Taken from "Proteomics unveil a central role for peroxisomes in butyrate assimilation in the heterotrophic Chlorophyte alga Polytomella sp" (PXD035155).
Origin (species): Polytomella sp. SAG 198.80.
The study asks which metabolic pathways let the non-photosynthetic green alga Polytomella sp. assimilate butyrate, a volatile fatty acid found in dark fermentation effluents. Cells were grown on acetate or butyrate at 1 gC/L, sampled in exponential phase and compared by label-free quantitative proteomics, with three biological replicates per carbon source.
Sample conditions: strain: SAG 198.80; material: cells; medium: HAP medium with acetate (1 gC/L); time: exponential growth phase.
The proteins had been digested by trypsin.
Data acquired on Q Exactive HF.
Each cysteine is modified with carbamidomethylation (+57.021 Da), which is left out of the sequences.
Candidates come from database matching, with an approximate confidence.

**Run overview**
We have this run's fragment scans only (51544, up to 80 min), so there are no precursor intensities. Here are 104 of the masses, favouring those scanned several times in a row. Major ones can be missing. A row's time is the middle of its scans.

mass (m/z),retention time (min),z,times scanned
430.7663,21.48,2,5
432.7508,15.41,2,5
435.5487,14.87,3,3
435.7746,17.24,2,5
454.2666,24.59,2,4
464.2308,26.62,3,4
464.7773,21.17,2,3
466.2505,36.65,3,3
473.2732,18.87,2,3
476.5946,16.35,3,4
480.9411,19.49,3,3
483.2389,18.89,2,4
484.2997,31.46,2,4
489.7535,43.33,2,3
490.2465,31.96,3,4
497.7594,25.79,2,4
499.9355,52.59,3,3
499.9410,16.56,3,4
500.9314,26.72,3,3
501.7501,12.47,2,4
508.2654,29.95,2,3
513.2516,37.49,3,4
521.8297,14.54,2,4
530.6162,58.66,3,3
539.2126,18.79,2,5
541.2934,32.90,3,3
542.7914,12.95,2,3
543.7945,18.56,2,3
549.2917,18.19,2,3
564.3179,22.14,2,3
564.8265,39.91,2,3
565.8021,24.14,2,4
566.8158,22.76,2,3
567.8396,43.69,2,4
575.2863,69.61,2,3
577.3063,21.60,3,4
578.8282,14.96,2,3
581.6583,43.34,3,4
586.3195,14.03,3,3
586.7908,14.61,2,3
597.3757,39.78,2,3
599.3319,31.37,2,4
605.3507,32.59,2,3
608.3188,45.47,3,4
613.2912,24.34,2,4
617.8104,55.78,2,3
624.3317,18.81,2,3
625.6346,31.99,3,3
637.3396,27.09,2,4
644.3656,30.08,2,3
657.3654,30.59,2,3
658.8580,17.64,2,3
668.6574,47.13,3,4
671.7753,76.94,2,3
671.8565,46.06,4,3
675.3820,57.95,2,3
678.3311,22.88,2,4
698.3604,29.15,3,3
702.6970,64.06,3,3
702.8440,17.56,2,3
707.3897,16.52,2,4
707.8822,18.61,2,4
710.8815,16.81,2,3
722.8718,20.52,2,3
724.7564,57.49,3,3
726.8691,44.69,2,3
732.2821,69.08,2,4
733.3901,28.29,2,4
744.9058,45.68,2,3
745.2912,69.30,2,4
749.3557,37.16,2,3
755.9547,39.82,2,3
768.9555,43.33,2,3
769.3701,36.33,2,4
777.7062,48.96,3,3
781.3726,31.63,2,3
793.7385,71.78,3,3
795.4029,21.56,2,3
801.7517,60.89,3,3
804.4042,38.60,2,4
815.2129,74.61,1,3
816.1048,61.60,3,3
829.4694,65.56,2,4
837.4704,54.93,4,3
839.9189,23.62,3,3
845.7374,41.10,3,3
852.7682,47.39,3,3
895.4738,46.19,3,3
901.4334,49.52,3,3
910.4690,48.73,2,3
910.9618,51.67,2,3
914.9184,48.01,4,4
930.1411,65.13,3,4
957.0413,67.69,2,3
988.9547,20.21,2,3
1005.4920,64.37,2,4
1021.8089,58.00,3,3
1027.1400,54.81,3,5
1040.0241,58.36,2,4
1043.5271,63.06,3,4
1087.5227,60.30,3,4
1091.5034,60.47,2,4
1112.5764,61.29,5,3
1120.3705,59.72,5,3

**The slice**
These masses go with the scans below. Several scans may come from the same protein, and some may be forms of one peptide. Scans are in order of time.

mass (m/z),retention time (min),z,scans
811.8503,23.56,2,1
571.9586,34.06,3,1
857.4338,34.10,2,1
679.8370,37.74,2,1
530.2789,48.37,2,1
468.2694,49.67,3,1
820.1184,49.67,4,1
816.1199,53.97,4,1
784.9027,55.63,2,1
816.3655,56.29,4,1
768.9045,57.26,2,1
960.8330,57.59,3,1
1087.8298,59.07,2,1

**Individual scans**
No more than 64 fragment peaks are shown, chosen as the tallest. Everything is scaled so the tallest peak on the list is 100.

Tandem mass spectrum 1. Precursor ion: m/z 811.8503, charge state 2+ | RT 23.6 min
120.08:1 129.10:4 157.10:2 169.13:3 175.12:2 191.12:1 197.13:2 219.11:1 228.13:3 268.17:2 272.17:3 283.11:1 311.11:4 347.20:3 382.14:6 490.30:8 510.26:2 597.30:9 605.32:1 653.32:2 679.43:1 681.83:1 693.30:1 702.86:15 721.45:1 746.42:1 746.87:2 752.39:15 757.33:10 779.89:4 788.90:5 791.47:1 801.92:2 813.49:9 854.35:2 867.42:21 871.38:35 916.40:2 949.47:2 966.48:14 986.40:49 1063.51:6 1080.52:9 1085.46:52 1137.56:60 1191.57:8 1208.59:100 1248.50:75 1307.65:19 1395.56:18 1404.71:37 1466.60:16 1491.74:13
Proposed sequence: GVAFM[Dioxidation]VDNCSYTAR (prob. 90%)
From: Acetohydroxy-acid reductoisomerase (PPAR00522_LOCUS1196, A0A7S0UNF4, Polytomella parva)
Identified fragments: 1248.50 = y10, 1085.46 = y9, 986.40 = y8, 871.38 = y7, 1395.56 = y11, 1466.60 = y12, 757.33 = y6, 597.30 = y5, 382.14 = int(AFM[Dioxidation]), 311.11 = int(FM[Dioxidation]), 129.10 = a2, 228.13 = b3, 347.20 = y3, 157.10 = b2, 175.12 = y1, 854.35 = y7-NH3, 120.08 = immonium F, 191.12 = int(AF-CO), 219.11 = int(AF), 283.11 = int(FM[Dioxidation]-CO)

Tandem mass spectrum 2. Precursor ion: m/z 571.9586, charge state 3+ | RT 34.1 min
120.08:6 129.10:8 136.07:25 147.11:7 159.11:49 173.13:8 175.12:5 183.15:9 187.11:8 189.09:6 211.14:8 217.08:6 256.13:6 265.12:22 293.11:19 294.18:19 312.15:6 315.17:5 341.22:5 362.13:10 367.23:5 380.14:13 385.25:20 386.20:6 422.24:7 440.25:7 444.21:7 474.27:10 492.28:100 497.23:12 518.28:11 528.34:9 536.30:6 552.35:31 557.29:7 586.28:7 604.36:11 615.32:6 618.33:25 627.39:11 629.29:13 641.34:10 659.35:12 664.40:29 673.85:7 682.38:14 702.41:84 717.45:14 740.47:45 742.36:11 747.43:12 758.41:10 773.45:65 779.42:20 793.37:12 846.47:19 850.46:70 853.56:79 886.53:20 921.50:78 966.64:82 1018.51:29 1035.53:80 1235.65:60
Proposed sequence: SVYESLNAADKEIFK (prob. 99%)
From: Acetohydroxy-acid reductoisomerase (PPAR00522_LOCUS1196, A0A7S0UNF4, Polytomella parva)
Identified fragments: 1035.53 = y9, 921.50 = y8, 850.46 = y7, 1235.65 = y11, 159.11 = a2, 664.40 = y5, 1018.51 = y9-NH3, 618.33 = y11 2+, 136.07 = immonium Y, 779.42 = y6, 294.18 = y2, 380.14 = int(YES), 793.37 = b7, 362.13 = int(YES-H2O), 129.10 = y1-H2O, 187.11 = b2, 444.21 = int(ESLN), 147.11 = y1, 673.85 = y12-H2O 2+, 536.30 = y4, 120.08 = immonium F, 386.20 = int(SLNA), 315.17 = int(SLN)

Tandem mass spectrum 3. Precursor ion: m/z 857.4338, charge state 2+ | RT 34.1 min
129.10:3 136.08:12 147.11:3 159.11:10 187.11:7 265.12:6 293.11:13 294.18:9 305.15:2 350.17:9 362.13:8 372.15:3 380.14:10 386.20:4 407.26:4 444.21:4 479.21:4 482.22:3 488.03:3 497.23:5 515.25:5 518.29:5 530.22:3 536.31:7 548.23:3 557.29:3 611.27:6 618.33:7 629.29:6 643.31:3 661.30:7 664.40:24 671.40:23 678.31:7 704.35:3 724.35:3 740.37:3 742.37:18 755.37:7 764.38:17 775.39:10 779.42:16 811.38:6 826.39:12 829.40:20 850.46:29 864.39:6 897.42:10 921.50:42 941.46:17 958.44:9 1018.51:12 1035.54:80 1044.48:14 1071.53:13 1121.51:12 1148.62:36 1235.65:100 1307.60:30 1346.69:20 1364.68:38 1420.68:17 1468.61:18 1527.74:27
The same neutral mass as scan 2, in a different charge state and at about the same time. Recurring here: that scan's y4, y5, y6, y7, y8, y9, y11 and y11 2+.
Proposed sequence: SVYESLNAADKEIFK (prob. 99%)
From: Acetohydroxy-acid reductoisomerase (PPAR00522_LOCUS1196, A0A7S0UNF4, Polytomella parva)
Identified fragments: 1235.65 = y11, 1035.54 = y9, 921.50 = y8, 1364.68 = y12, 1148.62 = y10, 1307.60 = b12, 850.46 = y7, 1527.74 = y13, 664.40 = y5, 1346.69 = y12-H2O, 1420.68 = b13, 764.38 = y13 2+, 779.42 = y6, 293.11 = int(YE), 136.08 = immonium Y, 1018.51 = y9-NH3, 775.39 = b14-H2O 2+, 159.11 = a2, 380.14 = int(YES), 294.18 = y2, 350.17 = b3, 362.13 = int(YES-H2O), 661.30 = b6-H2O, 536.31 = y4, 755.37 = y13-H2O 2+, 187.11 = b2, 618.33 = y11 2+, 265.12 = int(YE-CO), 864.39 = b8, 518.29 = y4-H2O, 479.21 = b4, 407.26 = y3, 386.20 = int(SLNA), 444.21 = int(ESLN), 548.23 = b5-H2O, 129.10 = y1-H2O, 147.11 = y1, 372.15 = int(NAAD)

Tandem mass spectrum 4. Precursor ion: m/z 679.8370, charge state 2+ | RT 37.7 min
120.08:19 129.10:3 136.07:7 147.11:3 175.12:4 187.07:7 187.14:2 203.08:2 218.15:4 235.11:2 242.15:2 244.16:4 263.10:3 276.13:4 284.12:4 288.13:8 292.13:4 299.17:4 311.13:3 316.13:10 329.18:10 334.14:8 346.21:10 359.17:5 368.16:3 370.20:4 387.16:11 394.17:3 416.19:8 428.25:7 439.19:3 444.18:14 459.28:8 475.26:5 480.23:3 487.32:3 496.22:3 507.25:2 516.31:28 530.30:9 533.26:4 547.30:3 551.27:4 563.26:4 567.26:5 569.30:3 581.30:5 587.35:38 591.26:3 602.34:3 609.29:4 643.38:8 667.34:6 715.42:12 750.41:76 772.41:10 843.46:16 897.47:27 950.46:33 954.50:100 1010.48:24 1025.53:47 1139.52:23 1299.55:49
Proposed sequence: EGFAGFYAGLQAK (prob. 99%)
From: Uncharacterized protein (PPAR00522_LOCUS5650, A0A7S0YCV8, Polytomella parva)
Identified fragments: 954.50 = y9, 750.41 = y7, 1025.53 = y10, 587.35 = y6, 516.31 = y5, 897.47 = y8, 120.08 = immonium F, 444.18 = b5-H2O, 387.16 = b4-H2O, 316.13 = b3-H2O, 346.21 = y3, 329.18 = y3-NH3, 334.14 = b3, 136.07 = immonium Y, 187.07 = b2, 292.13 = int(YAG), 276.13 = int(GFA), 218.15 = y2, 370.20 = int(AGLQ), 299.17 = int(GLQ), 439.19 = int(AGFY), 129.10 = y1-H2O, 591.26 = b6-H2O, 368.16 = int(GFY), 147.11 = y1, 235.11 = int(YA), 242.15 = int(LQ)

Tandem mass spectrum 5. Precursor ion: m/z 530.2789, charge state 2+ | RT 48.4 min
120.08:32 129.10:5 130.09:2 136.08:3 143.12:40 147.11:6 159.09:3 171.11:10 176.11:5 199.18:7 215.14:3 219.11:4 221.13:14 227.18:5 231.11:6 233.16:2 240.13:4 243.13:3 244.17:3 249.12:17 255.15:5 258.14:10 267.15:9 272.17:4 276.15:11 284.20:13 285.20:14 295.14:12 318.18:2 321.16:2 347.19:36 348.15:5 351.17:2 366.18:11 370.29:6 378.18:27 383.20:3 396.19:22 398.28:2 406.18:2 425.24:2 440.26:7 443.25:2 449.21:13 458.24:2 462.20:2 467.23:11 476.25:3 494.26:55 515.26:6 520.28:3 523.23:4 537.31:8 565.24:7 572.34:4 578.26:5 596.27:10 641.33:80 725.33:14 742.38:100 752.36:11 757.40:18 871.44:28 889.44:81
Proposed sequence: GIFTFFAEK (prob. 99%)
From: Uncharacterized protein (PPAR00522_LOCUS5650, A0A7S0YCV8, Polytomella parva)
Identified fragments: 742.38 = y6, 889.44 = y7, 641.33 = y5, 494.26 = y4, 143.12 = a2, 347.19 = y3, 120.08 = immonium F, 871.44 = y7-H2O, 378.18 = int(FTF-H2O), 396.19 = int(FTF), 249.12 = int(FT), 221.13 = int(FT-CO), 295.14 = int(FF), 276.15 = y2, 467.23 = int(TFFA), 366.18 = int(FFA), 258.14 = y2-H2O, 171.11 = b2, 267.15 = int(FF-CO), 147.11 = y1, 231.11 = int(FT-H2O), 348.15 = int(FAE), 129.10 = y1-H2O, 219.11 = int(FA), 476.25 = y4-H2O, 130.09 = y1-NH3, 318.18 = b3

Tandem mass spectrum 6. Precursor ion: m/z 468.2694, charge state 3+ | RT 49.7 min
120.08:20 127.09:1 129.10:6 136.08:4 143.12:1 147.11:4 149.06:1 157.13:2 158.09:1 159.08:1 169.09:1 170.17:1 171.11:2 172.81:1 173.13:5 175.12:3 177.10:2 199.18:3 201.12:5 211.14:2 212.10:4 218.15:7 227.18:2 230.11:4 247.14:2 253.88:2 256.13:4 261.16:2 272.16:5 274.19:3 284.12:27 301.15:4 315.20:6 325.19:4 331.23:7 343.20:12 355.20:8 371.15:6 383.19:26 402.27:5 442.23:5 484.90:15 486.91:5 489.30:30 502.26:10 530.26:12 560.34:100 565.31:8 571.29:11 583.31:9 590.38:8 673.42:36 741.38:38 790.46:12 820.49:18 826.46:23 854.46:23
Proposed sequence: LSPGEVFLASALAK (prob. 99%)
From: Uncharacterized protein (PPAR00522_LOCUS5650, A0A7S0YCV8, Polytomella parva)
Identified fragments: 560.34 = y6, 673.42 = y7, 489.30 = y5, 284.12 = int(PGE), 383.19 = int(PGEV), 120.08 = immonium F, 820.49 = y8, 530.26 = int(PGEVF), 343.20 = int(LASA), 583.31 = b6, 355.20 = b4, 331.23 = y3, 218.15 = y2, 371.15 = int(SPGE), 129.10 = y1-H2O, 272.16 = y6-NH3 2+, 173.13 = a2, 201.12 = b2, 402.27 = y4, 212.10 = int(ASA-H2O), 230.11 = int(ASA), 147.11 = y1, 247.14 = int(VF), 261.16 = int(FL), 159.08 = int(AS)

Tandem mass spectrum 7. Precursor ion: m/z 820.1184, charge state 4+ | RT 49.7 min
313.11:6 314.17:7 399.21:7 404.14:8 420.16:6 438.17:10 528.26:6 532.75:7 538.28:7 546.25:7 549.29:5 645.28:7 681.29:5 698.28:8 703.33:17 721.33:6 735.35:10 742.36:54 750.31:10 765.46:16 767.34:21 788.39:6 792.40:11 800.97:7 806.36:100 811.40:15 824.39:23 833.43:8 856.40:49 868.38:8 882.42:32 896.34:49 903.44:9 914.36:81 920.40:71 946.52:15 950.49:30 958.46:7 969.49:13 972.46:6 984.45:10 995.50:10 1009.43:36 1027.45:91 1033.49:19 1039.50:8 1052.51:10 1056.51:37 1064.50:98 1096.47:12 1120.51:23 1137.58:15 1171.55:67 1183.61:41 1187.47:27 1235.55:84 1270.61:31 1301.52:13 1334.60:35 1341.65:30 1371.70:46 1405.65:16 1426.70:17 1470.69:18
Proposed sequence: ENGHPYSEICNESIIEAVDSLNPYM[Oxidation]HSR (prob. 99%)
From: Acetohydroxy-acid reductoisomerase (PPAR00522_LOCUS1196, A0A7S0UNF4, Polytomella parva)
Identified fragments: 806.36 = y6, 1027.45 = b9, 1235.55 = y10, 914.36 = b8, 920.40 = y7, 1171.55 = y10-CH4SO, 742.36 = y6-CH4SO, 856.40 = y7-CH4SO, 896.34 = b8-H2O, 1009.43 = b9-H2O, 1334.60 = y11, 1270.61 = y11-CH4SO, 1341.65 = y12-CH4SO, 1187.47 = b10, 1120.51 = y9, 824.39 = y14 2+, 1033.49 = y8, 1470.69 = y13-CH4SO, 703.33 = y12 2+, 1405.65 = y12, 969.49 = y8-CH4SO, 1301.52 = b11, 792.40 = y14-CH4SO 2+, 750.31 = int(PYSEIC), 438.17 = b4, 698.28 = b6, 546.25 = y4, 399.21 = y3, 314.17 = int(IEA), 420.16 = b4-H2O

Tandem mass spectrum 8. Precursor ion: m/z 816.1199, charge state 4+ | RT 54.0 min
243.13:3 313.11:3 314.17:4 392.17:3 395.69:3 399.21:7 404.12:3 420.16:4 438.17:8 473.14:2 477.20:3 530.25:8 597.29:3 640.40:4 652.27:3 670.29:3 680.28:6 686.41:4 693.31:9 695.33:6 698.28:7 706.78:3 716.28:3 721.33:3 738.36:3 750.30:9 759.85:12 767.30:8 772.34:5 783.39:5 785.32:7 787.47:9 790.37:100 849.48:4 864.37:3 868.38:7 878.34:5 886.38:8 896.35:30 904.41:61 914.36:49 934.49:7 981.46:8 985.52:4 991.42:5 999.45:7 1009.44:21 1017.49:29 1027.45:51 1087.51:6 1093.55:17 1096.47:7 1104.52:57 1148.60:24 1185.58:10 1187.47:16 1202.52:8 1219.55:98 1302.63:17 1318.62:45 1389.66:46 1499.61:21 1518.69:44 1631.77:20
Relative to scan 7, this peptide measures about 15.99 Da lighter. The peaks in common include that scan's b4, b6, b8, b9, b10 and y3. Moved by the same mass: that scan's y4 to 530.25, y6 to 790.37, y7 to 904.41, y8 to 1017.49, y9 to 1104.52.
Proposed sequence: ENGHPYSEICNESIIEAVDSLNPYMHSR (prob. 99%)
From: Acetohydroxy-acid reductoisomerase (PPAR00522_LOCUS1196, A0A7S0UNF4, Polytomella parva)
Identified fragments: 790.37 = y6, 1219.55 = y10, 904.41 = y7, 1104.52 = y9, 1027.45 = b9, 914.36 = b8, 1389.66 = y12, 1318.62 = y11, 1518.69 = y13, 896.35 = b8-H2O, 1017.49 = y8, 1009.44 = b9-H2O, 1631.77 = y14, 1187.47 = b10, 759.85 = y13 2+, 693.31 = y5, 767.30 = b7-H2O, 530.25 = y4, 438.17 = b4, 1202.52 = y10-NH3, 698.28 = b6, 999.45 = a9, 399.21 = y3, 785.32 = b7, 695.33 = y12 2+, 680.28 = b6-H2O, 420.16 = b4-H2O, 314.17 = int(IEA), 243.13 = int(EI), 670.29 = a6, 395.69 = y6 2+, 706.78 = b12-H2O 2+, 404.12 = int(CNE), 477.20 = int(PYSE)

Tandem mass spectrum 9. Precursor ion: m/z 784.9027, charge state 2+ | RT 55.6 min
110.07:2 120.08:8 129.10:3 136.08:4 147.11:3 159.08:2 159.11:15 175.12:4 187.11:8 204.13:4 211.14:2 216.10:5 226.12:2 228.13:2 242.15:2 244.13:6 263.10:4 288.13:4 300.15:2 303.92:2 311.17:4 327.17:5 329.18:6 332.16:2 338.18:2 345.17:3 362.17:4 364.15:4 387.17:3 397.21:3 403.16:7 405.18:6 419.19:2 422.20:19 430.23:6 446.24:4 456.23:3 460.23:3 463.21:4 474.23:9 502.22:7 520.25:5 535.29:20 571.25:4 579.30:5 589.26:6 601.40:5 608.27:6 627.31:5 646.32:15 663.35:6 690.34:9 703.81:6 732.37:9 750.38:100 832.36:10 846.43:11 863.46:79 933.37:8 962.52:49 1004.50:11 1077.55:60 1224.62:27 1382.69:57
Proposed sequence: SVGTFDVLSQIW[Dioxidation]GK (prob. 90%)
From: Uncharacterized protein (PPAR00522_LOCUS5650, A0A7S0YCV8, Polytomella parva)
Identified fragments: 750.38 = y6, 863.46 = y7, 1077.55 = y9, 1382.69 = y12, 962.52 = y8, 1224.62 = y10, 535.29 = y4, 422.20 = y3, 159.11 = a2, 646.32 = y5-NH3, 846.43 = y7-NH3, 474.23 = b5-H2O, 732.37 = y6-H2O, 187.11 = b2, 120.08 = immonium F, 329.18 = int(LSQ), 405.18 = y3-NH3, 589.26 = b6-H2O, 663.35 = y5, 244.13 = b3, 216.10 = int(SQ), 327.17 = b4-H2O, 263.10 = int(FD), 364.15 = int(TFD), 463.21 = int(TFDV), 311.17 = int(LSQ-H2O), 204.13 = y2, 345.17 = b4, 129.10 = y1-H2O, 147.11 = y1, 159.08 = int(GT), 226.12 = b3-H2O, 242.15 = int(QI), 332.16 = int(IW[Dioxidation])

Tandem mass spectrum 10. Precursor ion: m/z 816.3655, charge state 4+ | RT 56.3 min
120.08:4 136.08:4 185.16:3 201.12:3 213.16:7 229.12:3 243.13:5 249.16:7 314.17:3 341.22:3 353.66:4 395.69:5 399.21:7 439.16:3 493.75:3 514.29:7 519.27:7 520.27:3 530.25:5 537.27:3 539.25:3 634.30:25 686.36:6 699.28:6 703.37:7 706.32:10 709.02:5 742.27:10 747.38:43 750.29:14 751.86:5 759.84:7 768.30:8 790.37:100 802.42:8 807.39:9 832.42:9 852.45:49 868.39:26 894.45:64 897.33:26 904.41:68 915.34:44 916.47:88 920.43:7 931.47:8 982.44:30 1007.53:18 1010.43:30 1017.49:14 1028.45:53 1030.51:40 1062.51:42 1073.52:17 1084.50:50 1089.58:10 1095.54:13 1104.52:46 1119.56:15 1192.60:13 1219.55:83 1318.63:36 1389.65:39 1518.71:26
Against scan 8, the neutral mass is about 0.98 Da heavier. The peaks in common include that scan's y7, y8, y9, y10, y11, y12, y13 and y13 2+. Shifted by that mass: scan 8's b4 to 439.16, b6 to 699.28, b8 to 915.34, b9 to 1028.45.
Proposed sequence: EN[Deamidated]GHPYSEICNESIIEAVDSLNPYMHSR (prob. 95%)
From: Acetohydroxy-acid reductoisomerase (PPAR00522_LOCUS1196, A0A7S0UNF4, Polytomella parva)
Identified fragments: 790.37 = y6, 916.47 = y16 2+, 1219.55 = y10, 904.41 = y7, 1028.45 = b9, 1104.52 = y9, 915.34 = b8, 1389.65 = y12, 1318.63 = y11, 1010.43 = b9-H2O, 1518.71 = y13, 897.33 = b8-H2O, 1017.49 = y8, 807.39 = y14-H2O 2+, 768.30 = b7-H2O, 399.21 = y3, 759.84 = y13 2+, 699.28 = b6, 530.25 = y4, 243.13 = int(EI), 395.69 = y6 2+, 136.08 = immonium Y, 439.16 = b4, 201.12 = int(SI), 314.17 = int(IEA)

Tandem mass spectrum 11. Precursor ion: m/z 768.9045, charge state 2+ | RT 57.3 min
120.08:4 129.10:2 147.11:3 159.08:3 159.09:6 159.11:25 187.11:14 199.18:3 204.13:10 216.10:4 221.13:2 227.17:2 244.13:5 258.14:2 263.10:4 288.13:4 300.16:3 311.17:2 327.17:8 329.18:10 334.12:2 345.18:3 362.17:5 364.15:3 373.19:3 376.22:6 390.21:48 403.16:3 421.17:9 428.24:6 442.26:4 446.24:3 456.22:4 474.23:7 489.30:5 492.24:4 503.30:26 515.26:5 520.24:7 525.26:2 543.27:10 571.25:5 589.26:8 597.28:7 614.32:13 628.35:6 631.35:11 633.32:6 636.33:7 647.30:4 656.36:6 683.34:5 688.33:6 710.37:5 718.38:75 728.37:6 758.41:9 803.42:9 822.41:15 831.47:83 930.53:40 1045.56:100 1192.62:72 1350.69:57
Compared with scan 9, the neutral mass is about 32.00 Da lighter. The peaks in common include that scan's b2, b3, b4, y1 and y2. Moved by the same mass: scan 9's y3 to 390.21, y4 to 503.30, y5 to 631.35, y6 to 718.38, y7 to 831.47.
Proposed sequence: SVGTFDVLSQIWGK (prob. 99%)
From: Uncharacterized protein (PPAR00522_LOCUS5650, A0A7S0YCV8, Polytomella parva)
Identified fragments: 1045.56 = y9, 831.47 = y7, 718.38 = y6, 1192.62 = y10, 1350.69 = y12, 390.21 = y3, 930.53 = y8, 503.30 = y4, 159.11 = a2, 187.11 = b2, 631.35 = y5, 329.18 = int(LSQ), 204.13 = y2, 421.17 = int(GTFD), 327.17 = b4-H2O, 589.26 = b6-H2O, 474.23 = b5-H2O, 159.09 = immonium W, 688.33 = b7-H2O, 244.13 = b3, 515.26 = int(SQIW), 362.17 = int(FDV), 120.08 = immonium F, 442.26 = int(LSQI), 216.10 = int(SQ), 492.24 = b5, 263.10 = int(FD), 345.18 = b4, 159.08 = int(GT), 364.15 = int(TFD), 147.11 = y1, 373.19 = y3-NH3, 129.10 = y1-H2O, 311.17 = int(LSQ-H2O), 258.14 = int(VGT)
Probable co-eluting peptide: LLTDVEGLEWEEAWM[Oxidation]ITQK (3+), giving 227.17 = b2, 376.22 = y3, 489.30 = y4, 636.33 = y5, 822.41 = y6

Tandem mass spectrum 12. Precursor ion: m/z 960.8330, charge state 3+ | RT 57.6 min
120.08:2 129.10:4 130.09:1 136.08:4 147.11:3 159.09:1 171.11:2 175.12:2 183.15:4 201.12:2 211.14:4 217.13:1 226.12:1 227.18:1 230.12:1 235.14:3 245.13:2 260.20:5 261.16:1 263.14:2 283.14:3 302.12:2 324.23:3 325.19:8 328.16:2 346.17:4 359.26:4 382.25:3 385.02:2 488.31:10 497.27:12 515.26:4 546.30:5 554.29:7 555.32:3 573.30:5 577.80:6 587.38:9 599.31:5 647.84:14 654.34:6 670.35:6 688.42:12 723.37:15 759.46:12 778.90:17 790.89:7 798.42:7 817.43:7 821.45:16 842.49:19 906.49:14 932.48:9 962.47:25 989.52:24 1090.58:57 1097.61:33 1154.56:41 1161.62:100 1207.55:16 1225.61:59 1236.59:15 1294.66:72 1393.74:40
Proposed sequence: GDKPVPINPFTAGVYVATM[Oxidation]M[Oxidation]ATVEVLK (prob. 99%)
From: Acetohydroxy-acid reductoisomerase (PPAR00522_LOCUS1196, A0A7S0UNF4, Polytomella parva)
Identified fragments: 1161.62 = y11-CH4SO, 1294.66 = b13, 1225.61 = y11, 1090.58 = y10-CH4SO, 1154.56 = y10, 1393.74 = b14, 842.49 = y8-CH4SO, 778.90 = b15 2+, 821.45 = b8, 906.49 = y8, 647.84 = b13 2+, 688.42 = y6, 497.27 = b5, 759.46 = y7, 488.31 = y4, 587.38 = y5, 325.19 = int(PIN), 654.34 = y12-NH3 2+, 577.80 = y10 2+, 670.35 = int(PINPFT), 260.20 = y2, 573.30 = int(PFTAGV), 211.14 = int(PI), 136.08 = immonium Y, 359.26 = y3, 346.17 = int(PFT), 129.10 = y1-H2O, 183.15 = int(PI-CO), 147.11 = y1, 283.14 = b3-H2O, 235.14 = int(VY-CO), 328.16 = int(PFT-H2O), 245.13 = int(PF), 263.14 = int(VY), 120.08 = immonium F, 171.11 = int(VA), 201.12 = int(TV), 217.13 = int(PF-CO), 130.09 = y1-NH3

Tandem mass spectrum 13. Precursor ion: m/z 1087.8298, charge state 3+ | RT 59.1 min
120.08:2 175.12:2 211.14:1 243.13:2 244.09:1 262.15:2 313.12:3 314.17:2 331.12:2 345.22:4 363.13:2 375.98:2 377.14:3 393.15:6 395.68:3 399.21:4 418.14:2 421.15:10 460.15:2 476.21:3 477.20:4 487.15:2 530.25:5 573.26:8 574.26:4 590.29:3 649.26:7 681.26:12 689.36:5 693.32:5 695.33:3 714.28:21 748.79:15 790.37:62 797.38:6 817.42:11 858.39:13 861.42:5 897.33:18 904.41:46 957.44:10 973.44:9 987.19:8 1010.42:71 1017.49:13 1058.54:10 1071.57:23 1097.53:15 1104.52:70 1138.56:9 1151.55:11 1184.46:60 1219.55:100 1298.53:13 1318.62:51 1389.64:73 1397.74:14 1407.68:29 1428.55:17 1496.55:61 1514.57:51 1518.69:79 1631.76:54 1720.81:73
Same neutral mass as scan 8, in a different charge state, but 5 min later. Shared peaks include scan 8's y7, y8, y9, y10, y11, y12, y12 2+ and y13.
Proposed sequence: ENGHPYSEICNESIIEAVDSLNPYMHSR (prob. 99%)
From: Acetohydroxy-acid reductoisomerase (PPAR00522_LOCUS1196, A0A7S0UNF4, Polytomella parva)
Identified fragments: 1219.55 = y10, 1518.69 = y13, 1389.64 = y12, 1010.42 = b9-NH3, 1104.52 = y9, 790.37 = y6, 1318.62 = y11, 904.41 = y7, 897.33 = b8-NH3, 1017.49 = y8, 681.26 = b6-NH3, 421.15 = b4-NH3, 530.25 = y4, 693.32 = y5, 399.21 = y3, 313.12 = int(NES-H2O), 695.33 = y12 2+, 395.68 = y6 2+, 243.13 = int(EI), 314.17 = int(IEA), 331.12 = int(NES), 262.15 = y2, 175.12 = y1, 244.09 = b2

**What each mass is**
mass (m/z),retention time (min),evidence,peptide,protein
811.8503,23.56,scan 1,GVAFM[Dioxidation]VDNCSYTAR,Acetohydroxy-acid reductoisomerase (A0A7S0UNF4)
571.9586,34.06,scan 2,SVYESLNAADKEIFK,Acetohydroxy-acid reductoisomerase (A0A7S0UNF4)
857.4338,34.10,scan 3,SVYESLNAADKEIFK,Acetohydroxy-acid reductoisomerase (A0A7S0UNF4)
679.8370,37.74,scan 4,EGFAGFYAGLQAK,Uncharacterized protein (A0A7S0YCV8)
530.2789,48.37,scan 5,GIFTFFAEK,Uncharacterized protein (A0A7S0YCV8)
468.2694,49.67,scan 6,LSPGEVFLASALAK,Uncharacterized protein (A0A7S0YCV8)
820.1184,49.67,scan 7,ENGHPYSEICNESIIEAVDSLNPYM[Oxidation]HSR,Acetohydroxy-acid reductoisomerase (A0A7S0UNF4)
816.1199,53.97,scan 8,ENGHPYSEICNESIIEAVDSLNPYMHSR,Acetohydroxy-acid reductoisomerase (A0A7S0UNF4)
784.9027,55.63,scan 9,SVGTFDVLSQIW[Dioxidation]GK,Uncharacterized protein (A0A7S0YCV8)
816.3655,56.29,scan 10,EN[Deamidated]GHPYSEICNESIIEAVDSLNPYMHSR,Acetohydroxy-acid reductoisomerase (A0A7S0UNF4)
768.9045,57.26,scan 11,SVGTFDVLSQIWGK,Uncharacterized protein (A0A7S0YCV8)
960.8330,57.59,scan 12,GDKPVPINPFTAGVYVATM[Oxidation]M[Oxidation]ATVEVLK,Acetohydroxy-acid reductoisomerase (A0A7S0UNF4)
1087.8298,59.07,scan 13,ENGHPYSEICNESIIEAVDSLNPYMHSR,Acetohydroxy-acid reductoisomerase (A0A7S0UNF4)

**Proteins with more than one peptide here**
- Scans 1, 2, 3, 7, 8, 10, 12 and 13: 4 peptides of Acetohydroxy-acid reductoisomerase (PPAR00522_LOCUS1196, A0A7S0UNF4, Polytomella parva). These scans cover residues 334-348 and 410-478 of its 560 residues.
- Scans 4, 5, 6, 9 and 11: 4 peptides of Uncharacterized protein (PPAR00522_LOCUS5650, A0A7S0YCV8, Polytomella parva). These scans cover residues 234-247, 275-301 and 330-338 of its 346 residues.